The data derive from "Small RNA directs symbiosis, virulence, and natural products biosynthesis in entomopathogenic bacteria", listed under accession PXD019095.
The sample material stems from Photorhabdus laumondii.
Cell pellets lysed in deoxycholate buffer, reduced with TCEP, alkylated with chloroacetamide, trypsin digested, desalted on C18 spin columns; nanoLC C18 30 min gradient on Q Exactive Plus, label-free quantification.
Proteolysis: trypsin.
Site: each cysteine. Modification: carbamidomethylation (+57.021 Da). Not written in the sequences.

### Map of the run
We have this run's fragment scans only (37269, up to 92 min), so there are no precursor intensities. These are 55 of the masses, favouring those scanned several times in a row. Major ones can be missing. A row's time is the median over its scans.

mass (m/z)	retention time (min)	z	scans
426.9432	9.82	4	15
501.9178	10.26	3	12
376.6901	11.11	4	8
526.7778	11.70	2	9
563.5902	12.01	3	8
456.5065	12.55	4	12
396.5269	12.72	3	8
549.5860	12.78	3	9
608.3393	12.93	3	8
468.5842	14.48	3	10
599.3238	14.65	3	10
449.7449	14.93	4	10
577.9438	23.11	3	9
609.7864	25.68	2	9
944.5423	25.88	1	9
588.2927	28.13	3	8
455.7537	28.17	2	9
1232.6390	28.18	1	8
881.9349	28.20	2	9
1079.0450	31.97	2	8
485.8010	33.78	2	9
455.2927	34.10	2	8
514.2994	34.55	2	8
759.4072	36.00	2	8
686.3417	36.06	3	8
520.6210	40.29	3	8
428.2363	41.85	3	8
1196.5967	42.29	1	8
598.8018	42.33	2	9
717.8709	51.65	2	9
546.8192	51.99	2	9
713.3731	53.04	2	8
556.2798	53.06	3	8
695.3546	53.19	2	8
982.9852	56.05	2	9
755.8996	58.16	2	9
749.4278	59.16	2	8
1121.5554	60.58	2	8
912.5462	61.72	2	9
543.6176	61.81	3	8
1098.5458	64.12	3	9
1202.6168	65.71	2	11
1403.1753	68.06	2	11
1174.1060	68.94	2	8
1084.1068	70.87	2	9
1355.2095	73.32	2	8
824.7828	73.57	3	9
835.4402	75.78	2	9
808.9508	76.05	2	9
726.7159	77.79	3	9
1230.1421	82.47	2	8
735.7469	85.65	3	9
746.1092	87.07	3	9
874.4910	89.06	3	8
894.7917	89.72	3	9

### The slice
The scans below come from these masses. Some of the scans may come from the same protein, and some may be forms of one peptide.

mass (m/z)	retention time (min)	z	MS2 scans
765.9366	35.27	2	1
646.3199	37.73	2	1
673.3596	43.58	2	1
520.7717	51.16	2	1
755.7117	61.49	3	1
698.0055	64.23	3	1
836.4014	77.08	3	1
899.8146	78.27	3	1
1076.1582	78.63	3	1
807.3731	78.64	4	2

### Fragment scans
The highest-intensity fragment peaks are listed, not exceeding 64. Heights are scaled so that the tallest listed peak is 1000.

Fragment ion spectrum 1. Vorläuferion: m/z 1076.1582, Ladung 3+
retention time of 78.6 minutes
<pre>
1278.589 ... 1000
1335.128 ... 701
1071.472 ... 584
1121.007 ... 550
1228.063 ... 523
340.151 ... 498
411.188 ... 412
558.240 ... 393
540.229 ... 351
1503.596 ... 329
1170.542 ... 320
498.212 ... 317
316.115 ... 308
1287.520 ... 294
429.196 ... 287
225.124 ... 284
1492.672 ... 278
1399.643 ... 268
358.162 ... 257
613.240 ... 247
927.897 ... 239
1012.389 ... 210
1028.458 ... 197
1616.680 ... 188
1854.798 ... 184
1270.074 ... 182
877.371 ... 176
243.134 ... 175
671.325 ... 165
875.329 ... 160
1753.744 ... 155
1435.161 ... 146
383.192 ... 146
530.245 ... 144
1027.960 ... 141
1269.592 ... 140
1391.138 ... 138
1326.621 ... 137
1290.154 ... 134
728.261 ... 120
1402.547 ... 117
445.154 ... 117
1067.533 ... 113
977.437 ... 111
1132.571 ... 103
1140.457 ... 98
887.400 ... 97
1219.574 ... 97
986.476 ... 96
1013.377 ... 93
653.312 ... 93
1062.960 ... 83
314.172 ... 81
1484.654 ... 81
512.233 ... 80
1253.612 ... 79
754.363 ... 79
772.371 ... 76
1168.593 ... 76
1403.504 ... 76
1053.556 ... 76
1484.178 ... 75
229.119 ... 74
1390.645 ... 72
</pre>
Top candidate: ELDAELTDVVSTVTHLTDFQHFDDYCR [near certain, 99%]
Fragment annotation:
225.124	b2-H2O
229.119	int LD
243.134	b2
314.172	int AEL
316.115	int DAE
340.151	b3-H2O
358.162	b3
411.188	b4-H2O
429.196	b4
498.212	y3
530.245	a5
540.229	b5-H2O
558.240	b5
613.240	y4
653.312	b6-H2O
671.325	b6
728.261	y5
754.363	b7-H2O
772.371	b7
875.329	y6
877.371	y13^2
887.400	b8
927.897	y14^2
977.437	y15^2
986.476	b9
1012.389	y7
1013.377	y7+i
1027.960	y16^2
1028.458	y16^2+i
1062.960	y17-NH3^2
1067.533	b10-H2O
1071.472	y17^2
1121.007	y18^2
1140.457	y8
1170.542	y19^2
1228.063	y20^2
1270.074	y21-NH3^2
1278.589	y21^2
1287.520	y9
1326.621	y22-NH3^2
1335.128	y22^2
1390.645	y23-H2O^2
1391.138	y23-NH3^2
1399.643	y23^2
1402.547	y10
1435.161	y24^2
1484.178	y25-NH3^2
1492.672	y25^2
1503.596	y11
1616.680	y12
1753.744	y13
1854.798	y14

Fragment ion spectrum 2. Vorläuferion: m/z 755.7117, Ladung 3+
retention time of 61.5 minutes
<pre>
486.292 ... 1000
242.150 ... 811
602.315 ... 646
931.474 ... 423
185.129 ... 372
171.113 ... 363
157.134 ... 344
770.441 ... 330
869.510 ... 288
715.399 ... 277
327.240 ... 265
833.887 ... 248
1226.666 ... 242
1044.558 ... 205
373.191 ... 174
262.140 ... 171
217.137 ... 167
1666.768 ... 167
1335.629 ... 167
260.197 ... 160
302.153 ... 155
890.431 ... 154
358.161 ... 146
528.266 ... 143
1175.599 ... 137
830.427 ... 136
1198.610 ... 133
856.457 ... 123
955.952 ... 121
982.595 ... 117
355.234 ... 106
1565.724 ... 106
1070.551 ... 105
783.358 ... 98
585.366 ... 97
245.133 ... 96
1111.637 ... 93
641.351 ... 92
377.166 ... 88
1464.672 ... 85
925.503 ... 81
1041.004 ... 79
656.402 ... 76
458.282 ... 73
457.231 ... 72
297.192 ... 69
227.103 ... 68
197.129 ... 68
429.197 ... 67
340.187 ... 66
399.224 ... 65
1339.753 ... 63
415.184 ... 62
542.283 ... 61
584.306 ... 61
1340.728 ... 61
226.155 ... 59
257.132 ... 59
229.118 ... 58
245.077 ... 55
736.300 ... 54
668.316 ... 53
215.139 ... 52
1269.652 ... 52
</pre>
Top candidate: unassigned
Seems to contain ions of: VAIDELVNAVPEIK, charge 2, m/z 755.43; its peaks: b2 171.113, y2 260.197, b4 399.224, y4 486.292, b5 528.266, y5 585.366, b6 641.351, y6 656.402, y7 770.441, y8 869.510, b9 925.503, y9 982.595, y10 1111.637, y11 1226.666, y12 1339.753

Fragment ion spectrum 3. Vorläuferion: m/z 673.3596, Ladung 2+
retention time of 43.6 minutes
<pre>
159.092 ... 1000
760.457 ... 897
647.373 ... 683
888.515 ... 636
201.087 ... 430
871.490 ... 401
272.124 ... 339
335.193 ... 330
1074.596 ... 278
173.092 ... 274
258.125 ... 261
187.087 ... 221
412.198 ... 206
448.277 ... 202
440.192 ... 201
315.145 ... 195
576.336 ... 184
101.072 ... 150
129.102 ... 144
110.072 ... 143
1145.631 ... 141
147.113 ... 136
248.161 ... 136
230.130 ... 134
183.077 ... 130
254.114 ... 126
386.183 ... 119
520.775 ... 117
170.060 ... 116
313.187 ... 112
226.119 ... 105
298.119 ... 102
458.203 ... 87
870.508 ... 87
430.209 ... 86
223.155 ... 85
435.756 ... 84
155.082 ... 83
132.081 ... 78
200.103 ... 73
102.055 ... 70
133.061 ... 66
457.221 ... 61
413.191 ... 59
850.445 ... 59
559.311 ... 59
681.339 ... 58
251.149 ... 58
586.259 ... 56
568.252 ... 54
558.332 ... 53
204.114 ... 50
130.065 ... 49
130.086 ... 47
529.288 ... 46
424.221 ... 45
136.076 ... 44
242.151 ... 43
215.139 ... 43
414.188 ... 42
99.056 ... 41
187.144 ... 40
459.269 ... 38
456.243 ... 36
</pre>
Top candidate: EAAWQLAQLSTK [near certain, 99%]
Fragment annotation:
101.072	imm(Q)
102.055	a1
129.102	y1-H2O
130.086	y1-NH3
147.113	y1
159.092	imm(W)
173.092	a2
183.077	b2-H2O
200.103	int AQ
201.087	b2
230.130	int AW-CO
242.151	int QL
248.161	y2
254.114	b3-H2O
258.125	int AW
272.124	b3
313.187	int QLA
315.145	int WQ
335.193	y3
386.183	int AWQ
430.209	a4
435.756	y8-H2O^2
440.192	b4-H2O
448.277	y4
457.221	int AAWQ
458.203	b4
529.288	y9-NH3^2
559.311	y5-NH3
568.252	b5-H2O
576.336	y5
586.259	b5
647.373	y6
681.339	b6-H2O
760.457	y7
870.508	y8-H2O
871.490	y8-NH3
888.515	y8
1074.596	y9
1145.631	y10

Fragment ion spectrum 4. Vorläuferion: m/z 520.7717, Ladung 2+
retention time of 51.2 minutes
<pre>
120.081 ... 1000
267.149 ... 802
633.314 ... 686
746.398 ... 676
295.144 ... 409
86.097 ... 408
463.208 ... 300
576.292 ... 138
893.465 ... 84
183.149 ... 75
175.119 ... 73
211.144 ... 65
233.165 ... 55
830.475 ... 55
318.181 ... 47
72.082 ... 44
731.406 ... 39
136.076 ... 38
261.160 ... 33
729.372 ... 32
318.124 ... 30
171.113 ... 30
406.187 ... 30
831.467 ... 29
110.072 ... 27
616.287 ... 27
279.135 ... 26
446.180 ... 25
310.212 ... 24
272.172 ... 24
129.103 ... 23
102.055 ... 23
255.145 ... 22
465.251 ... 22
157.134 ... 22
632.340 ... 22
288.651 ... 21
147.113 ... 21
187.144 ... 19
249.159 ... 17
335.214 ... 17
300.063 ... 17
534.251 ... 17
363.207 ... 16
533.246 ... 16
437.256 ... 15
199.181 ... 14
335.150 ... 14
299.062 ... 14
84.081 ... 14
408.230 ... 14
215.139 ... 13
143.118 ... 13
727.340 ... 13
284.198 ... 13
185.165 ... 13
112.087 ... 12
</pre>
Top candidate: FFLGLGACR [near certain, 99%]
Fragment annotation:
86.097	imm(L/I)
112.087	imm(R-NH3)
120.081	imm(F)
143.118	int LG-CO
171.113	int LG
175.119	y1
233.165	int FL-CO
261.160	int FL
267.149	a2
284.198	int LGL
288.651	y5^2
295.144	b2
318.124	y2-NH3
318.181	int FLG
335.150	y2
406.187	y3
408.230	b3
437.256	a4
446.180	y4-NH3
463.208	y4
465.251	b4
576.292	y5
616.287	y6-NH3
633.314	y6
729.372	y7-NH3
746.398	y7
893.465	y8

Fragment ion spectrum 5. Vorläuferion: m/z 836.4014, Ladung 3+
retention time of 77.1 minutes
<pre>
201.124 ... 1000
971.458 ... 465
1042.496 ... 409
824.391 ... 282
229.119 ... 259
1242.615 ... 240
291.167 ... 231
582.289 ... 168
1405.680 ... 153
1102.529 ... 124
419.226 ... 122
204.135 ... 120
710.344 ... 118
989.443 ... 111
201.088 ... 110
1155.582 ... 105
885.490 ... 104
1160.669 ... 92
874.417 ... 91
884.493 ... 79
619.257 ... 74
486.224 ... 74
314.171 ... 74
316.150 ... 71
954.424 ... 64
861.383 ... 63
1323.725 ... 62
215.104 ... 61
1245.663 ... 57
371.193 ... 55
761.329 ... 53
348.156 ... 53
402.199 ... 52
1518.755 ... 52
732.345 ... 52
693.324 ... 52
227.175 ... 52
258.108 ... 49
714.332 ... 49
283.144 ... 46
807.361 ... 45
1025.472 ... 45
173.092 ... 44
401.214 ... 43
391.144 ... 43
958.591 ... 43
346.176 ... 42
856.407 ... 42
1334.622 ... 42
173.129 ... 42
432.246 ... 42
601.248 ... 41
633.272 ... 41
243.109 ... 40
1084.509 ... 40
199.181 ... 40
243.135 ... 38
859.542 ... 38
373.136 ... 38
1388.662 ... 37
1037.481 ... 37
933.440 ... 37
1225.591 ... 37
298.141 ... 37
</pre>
Top candidate: DISSDTLEQLYSLAFNQYQSGK [near certain, 99%]
Fragment annotation:
201.124	a2
204.135	y2
229.119	b2
243.109	int NQ
243.135	int LE
258.108	int EQ
291.167	y3
298.141	b3-H2O
316.150	b3
371.193	int LEQ
391.144	int SSDT
401.214	y4-H2O
402.199	y4-NH3
419.226	y4
582.289	y5
601.248	b6-H2O
619.257	b6
693.324	y6-NH3
710.344	y6
714.332	b7-H2O
732.345	b7
807.361	y7-NH3
824.391	y7
861.383	b8
954.424	y8-NH3
971.458	y8
989.443	b9
1025.472	y9-NH3
1042.496	y9
1084.509	b10-H2O
1102.529	b10
1155.582	y10
1225.591	y11-NH3
1242.615	y11
1334.622	b12-H2O
1405.680	y12
1518.755	y13

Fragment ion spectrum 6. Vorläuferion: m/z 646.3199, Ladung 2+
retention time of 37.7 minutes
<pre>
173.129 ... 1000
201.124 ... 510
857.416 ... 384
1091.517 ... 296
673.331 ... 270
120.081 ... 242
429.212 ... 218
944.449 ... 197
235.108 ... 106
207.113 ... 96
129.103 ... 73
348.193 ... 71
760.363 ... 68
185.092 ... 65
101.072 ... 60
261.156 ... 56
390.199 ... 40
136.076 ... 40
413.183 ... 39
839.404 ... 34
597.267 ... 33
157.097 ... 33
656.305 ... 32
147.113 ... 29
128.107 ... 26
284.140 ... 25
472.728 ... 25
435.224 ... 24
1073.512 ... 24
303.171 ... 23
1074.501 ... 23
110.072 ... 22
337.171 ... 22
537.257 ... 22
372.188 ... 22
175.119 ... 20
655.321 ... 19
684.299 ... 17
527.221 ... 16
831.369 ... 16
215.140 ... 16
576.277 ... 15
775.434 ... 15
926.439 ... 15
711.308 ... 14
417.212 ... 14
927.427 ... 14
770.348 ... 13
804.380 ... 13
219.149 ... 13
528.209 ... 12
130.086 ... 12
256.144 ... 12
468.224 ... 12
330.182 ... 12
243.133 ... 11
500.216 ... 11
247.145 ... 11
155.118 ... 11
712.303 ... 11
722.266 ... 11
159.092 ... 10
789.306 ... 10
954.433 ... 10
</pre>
Top candidate: TVFSPSPWENK [near certain, 99%]
Fragment annotation:
120.081	imm(F)
129.103	y1-H2O
130.086	y1-NH3
147.113	y1
157.097	int SP-CO
159.092	imm(W)
173.129	a2
185.092	int SP
201.124	b2
207.113	int FS-CO
219.149	int VF-CO
235.108	int FS
247.145	int VF
256.144	int PW-CO
261.156	y2
284.140	int PW
330.182	b3-H2O
337.171	y5^2
348.193	b3
372.188	y3-H2O
390.199	y3
413.183	int PWE
417.212	b4-H2O
429.212	y7^2
435.224	b4
468.224	int PSPW
472.728	y8^2
500.216	int SPWE
527.221	int PWEN
537.257	y9-H2O^2
576.277	y4
597.267	int PSPWE
655.321	y5-H2O
656.305	y5-NH3
673.331	y5
711.308	int PSPWEN
712.303	int PSPWEN+i
760.363	y6
839.404	y7-H2O
857.416	y7
926.439	y8-H2O
927.427	y8-NH3
944.449	y8
1073.512	y9-H2O
1074.501	y9-H2O+i
1091.517	y9

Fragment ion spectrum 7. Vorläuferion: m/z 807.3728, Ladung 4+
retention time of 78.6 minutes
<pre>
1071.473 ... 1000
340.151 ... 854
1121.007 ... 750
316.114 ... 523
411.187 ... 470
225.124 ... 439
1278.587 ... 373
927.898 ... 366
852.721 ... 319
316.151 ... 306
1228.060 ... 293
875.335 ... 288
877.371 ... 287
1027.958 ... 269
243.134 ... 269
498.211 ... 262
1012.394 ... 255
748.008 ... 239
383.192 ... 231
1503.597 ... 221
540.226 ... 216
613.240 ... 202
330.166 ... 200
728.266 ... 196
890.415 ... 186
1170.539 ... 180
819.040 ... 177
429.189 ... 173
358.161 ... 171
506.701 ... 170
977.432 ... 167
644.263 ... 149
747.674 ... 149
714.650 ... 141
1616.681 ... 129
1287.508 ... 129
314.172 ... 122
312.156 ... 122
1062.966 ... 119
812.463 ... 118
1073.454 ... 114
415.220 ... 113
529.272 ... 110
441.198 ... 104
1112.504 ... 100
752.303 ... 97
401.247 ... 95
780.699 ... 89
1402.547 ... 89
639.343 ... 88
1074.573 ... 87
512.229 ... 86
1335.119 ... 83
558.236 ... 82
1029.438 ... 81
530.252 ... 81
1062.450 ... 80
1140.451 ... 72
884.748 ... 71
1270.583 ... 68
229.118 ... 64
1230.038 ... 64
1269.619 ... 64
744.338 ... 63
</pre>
The same neutral mass as scan 1, at another charge and at about the same time. Recurring here: that scan's y15^2, y16^2, y17^2, y18^2, y19^2, y20^2, y21^2 and y22^2.
Top candidate: ELDAELTDVVSTVTHLTDFQHFDDYCR [near certain, 99%]
Fragment annotation:
225.124	b2-H2O
229.118	int LD
243.134	b2
314.172	int AEL
316.114	int DAE
316.151	int TDV
330.166	a3
340.151	b3-H2O
358.161	b3
411.187	b4-H2O
415.220	int AELT
498.211	y3
506.701	y7^2
530.252	a5
540.226	b5-H2O
558.236	b5
613.240	y4
644.263	y9^2
714.650	y17^3
728.266	y5
747.674	y18^3
748.008	y18^3+i
752.303	y11^2
780.699	y19^3
819.040	y20^3
852.721	y21^3
875.335	y6
877.371	y13^2
890.415	y22^3
927.898	y14^2
977.432	y15^2
1012.394	y7
1027.958	y16^2
1062.966	y17-NH3^2
1071.473	y17^2
1121.007	y18^2
1140.451	y8
1170.539	y19^2
1228.060	y20^2
1278.587	y21^2
1335.119	y22^2
1402.547	y10
1503.597	y11
1616.681	y12

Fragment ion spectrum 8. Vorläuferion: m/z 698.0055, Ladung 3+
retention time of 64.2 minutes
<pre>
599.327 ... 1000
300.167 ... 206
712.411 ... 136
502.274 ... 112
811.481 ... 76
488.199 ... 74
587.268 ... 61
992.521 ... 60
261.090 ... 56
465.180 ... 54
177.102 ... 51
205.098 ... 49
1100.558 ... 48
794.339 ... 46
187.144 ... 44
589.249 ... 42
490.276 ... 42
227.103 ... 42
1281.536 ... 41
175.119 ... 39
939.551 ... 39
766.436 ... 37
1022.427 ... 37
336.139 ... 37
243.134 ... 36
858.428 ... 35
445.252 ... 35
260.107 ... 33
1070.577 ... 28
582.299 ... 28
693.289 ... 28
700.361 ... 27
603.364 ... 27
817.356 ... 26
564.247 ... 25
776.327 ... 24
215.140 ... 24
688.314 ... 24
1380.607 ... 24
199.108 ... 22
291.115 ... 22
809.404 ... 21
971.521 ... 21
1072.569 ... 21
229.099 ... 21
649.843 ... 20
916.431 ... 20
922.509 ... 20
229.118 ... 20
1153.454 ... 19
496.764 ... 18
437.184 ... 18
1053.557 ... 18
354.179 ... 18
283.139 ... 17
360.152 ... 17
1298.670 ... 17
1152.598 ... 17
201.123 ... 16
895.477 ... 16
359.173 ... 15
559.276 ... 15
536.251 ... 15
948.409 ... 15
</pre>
Top candidate: unassigned

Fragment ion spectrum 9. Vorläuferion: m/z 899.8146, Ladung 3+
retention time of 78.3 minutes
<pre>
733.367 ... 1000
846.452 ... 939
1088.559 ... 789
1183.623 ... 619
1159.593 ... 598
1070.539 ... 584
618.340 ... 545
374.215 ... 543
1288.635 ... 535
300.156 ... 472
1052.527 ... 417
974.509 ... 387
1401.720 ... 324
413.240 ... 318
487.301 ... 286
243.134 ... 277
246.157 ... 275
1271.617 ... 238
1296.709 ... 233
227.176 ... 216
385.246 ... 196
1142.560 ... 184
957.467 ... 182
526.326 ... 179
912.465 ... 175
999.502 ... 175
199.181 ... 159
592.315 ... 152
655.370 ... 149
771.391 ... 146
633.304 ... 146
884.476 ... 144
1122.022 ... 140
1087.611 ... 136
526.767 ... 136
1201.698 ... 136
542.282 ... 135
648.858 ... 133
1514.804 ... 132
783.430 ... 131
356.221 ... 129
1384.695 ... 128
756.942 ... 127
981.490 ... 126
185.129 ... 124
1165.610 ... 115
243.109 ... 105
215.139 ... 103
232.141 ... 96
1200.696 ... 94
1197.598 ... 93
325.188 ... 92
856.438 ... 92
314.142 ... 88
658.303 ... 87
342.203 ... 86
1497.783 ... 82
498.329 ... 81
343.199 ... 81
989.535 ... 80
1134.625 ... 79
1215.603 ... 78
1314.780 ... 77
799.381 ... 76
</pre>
Top candidate: IADLLEQESAIILEANQLDMIQAR [near certain, 99%]
Fragment annotation:
185.129	b2
199.181	int LL-CO
215.139	int LE-CO
227.176	int LL
243.109	int NQ
243.134	int LE
246.157	y2
300.156	b3
314.142	int ANQ
342.203	int DLL
356.221	int LLE
374.215	y3
385.246	a4
413.240	b4
487.301	y4
498.329	a5
526.326	b5
618.340	y5
655.370	b6
733.367	y6
783.430	b7
846.452	y7
884.476	y16-H2O^2
912.465	b8
974.509	y8
981.490	b9-H2O
999.502	b9
1052.527	b10-H2O
1070.539	b10
1088.559	y9
1142.560	y10-NH3
1159.593	y10
1165.610	b11-H2O
1183.623	b11
1271.617	y11-NH3
1288.635	y11
1296.709	b12
1384.695	y12-NH3
1401.720	y12
1497.783	y13-NH3
1514.804	y13

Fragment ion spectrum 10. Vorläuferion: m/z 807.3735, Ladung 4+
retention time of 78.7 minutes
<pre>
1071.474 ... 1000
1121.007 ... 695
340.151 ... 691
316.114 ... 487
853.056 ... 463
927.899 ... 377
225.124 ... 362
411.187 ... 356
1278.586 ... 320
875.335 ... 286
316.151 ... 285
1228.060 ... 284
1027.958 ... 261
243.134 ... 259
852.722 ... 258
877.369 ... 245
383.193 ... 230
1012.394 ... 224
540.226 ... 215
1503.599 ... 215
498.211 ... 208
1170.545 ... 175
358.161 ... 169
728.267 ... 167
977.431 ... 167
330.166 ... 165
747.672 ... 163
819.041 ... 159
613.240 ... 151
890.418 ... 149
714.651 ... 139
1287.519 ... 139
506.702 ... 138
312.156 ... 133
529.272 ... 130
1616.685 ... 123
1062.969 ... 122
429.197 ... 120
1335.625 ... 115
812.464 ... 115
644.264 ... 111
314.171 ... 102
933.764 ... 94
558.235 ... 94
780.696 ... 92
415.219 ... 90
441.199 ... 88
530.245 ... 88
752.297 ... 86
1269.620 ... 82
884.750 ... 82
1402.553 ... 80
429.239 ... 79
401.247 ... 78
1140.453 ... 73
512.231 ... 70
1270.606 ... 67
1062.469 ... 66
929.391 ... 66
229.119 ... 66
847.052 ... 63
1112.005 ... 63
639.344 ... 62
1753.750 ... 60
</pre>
Same precursor as scan 7 and at about the same time. The peaks in common include scan 7's y18^3, y19^2, y19^3, y20^2, y20^3, y21^2, y21^3 and y22^3.
Top candidate: ELDAELTDVVSTVTHLTDFQHFDDYCR [near certain, 99%]
Fragment annotation:
225.124	b2-H2O
229.119	int LD
243.134	b2
314.171	int AEL
316.114	int DAE
316.151	int TDV
330.166	a3
340.151	b3-H2O
358.161	b3
411.187	b4-H2O
415.219	int AELT
429.197	b4
429.239	int LTDV
498.211	y3
506.702	y7^2
530.245	a5
540.226	b5-H2O
558.235	b5
613.240	y4
644.264	y9^2
714.651	y17^3
728.267	y5
747.672	y18^3
752.297	y11^2
780.696	y19^3
819.041	y20^3
852.722	y21^3
853.056	y21^3+i
875.335	y6
877.369	y13^2
890.418	y22^3
927.899	y14^2
977.431	y15^2
1012.394	y7
1027.958	y16^2
1062.469	y17-H2O^2
1062.969	y17-NH3^2
1071.474	y17^2
1112.005	y18-H2O^2
1121.007	y18^2
1140.453	y8
1170.545	y19^2
1228.060	y20^2
1278.586	y21^2
1287.519	y9
1402.553	y10
1503.599	y11
1616.685	y12
1753.750	y13

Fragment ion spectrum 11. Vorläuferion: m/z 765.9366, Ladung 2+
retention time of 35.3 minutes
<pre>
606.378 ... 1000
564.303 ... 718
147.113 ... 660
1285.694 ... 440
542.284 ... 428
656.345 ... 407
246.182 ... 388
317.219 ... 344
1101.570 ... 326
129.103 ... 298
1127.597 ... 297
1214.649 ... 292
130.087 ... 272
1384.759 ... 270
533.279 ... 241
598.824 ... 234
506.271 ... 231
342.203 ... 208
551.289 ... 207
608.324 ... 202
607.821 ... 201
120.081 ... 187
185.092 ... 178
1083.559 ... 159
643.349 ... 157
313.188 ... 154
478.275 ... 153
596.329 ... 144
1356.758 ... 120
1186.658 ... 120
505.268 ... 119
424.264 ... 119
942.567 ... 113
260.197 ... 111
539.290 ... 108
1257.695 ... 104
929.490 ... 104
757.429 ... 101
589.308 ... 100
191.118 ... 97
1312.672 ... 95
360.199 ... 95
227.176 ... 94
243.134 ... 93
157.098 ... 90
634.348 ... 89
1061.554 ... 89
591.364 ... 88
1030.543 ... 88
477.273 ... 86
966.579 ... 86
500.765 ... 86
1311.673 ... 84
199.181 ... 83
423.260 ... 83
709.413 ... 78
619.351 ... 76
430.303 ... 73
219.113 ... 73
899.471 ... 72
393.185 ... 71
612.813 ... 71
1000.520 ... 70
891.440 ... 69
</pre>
Top candidate: FGDIRPVNTTIAVK [near certain, 99%]
Fragment annotation:
120.081	imm(F)
129.103	y1-H2O
130.087	y1-NH3
147.113	y1
246.182	y2
317.219	y3
423.260	y8^2
430.303	y4
500.765	b9^2
542.284	b10-H2O^2
551.289	b10^2
589.308	b5
598.824	b11-H2O^2
606.378	y11^2
634.348	b12-H2O^2
643.349	b12^2
757.429	precursor-NH3^2
899.471	b8
942.567	y9
1000.520	b9
1083.559	b10-H2O
1101.570	b10
1186.658	a11
1214.649	b11
1257.695	a12
1285.694	b12
1356.758	a13
1384.759	b13

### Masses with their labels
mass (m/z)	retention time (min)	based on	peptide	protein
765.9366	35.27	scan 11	FGDIRPVNTTIAVK	Photorhabdus luminescens subsp. laumondii TTO1 complete genome segment 10/17 (Q7N3F0)
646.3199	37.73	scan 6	TVFSPSPWENK	Photorhabdus luminescens subsp. laumondii TTO1 complete genome segment 10/17 (Q7N3F0)
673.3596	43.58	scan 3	EAAWQLAQLSTK	proA
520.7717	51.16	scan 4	FFLGLGACR	CesD/SycD/LcrH family type III secretion system chaperone (A0A6L9JGW5)
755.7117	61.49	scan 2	unknown	-
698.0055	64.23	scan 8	unknown	-
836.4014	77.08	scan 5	DISSDTLEQLYSLAFNQYQSGK	CesD/SycD/LcrH family type III secretion system chaperone (A0A6L9JGW5)
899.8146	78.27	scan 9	IADLLEQESAIILEANQLDMIQAR	proA
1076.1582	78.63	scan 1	ELDAELTDVVSTVTHLTDFQHFDDYCR	Photorhabdus luminescens subsp. laumondii TTO1 complete genome segment 10/17 (Q7N3F0)
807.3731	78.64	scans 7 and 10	ELDAELTDVVSTVTHLTDFQHFDDYCR	Photorhabdus luminescens subsp. laumondii TTO1 complete genome segment 10/17 (Q7N3F0)

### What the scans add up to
- Scans 1, 6, 7, 10 and 11: 3 peptides of Photorhabdus luminescens subsp. laumondii TTO1 complete genome segment 10/17 (plu2767, Q7N3F0). These scans cover residues 9-19, 68-94 and 100-113 of its 132 residues.
- Scans 3 and 9: 2 peptides of Gamma-glutamyl phosphate reductase (proA, Q7N7B1). These scans cover residues 11-22 and 31-54 of its 417 residues.
- Scans 4 and 5: 2 peptides of CesD/SycD/LcrH family type III secretion system chaperone (GPY51_05760, A0A6L9JGW5). These scans cover residues 32-53 and 74-82 of its 167 residues.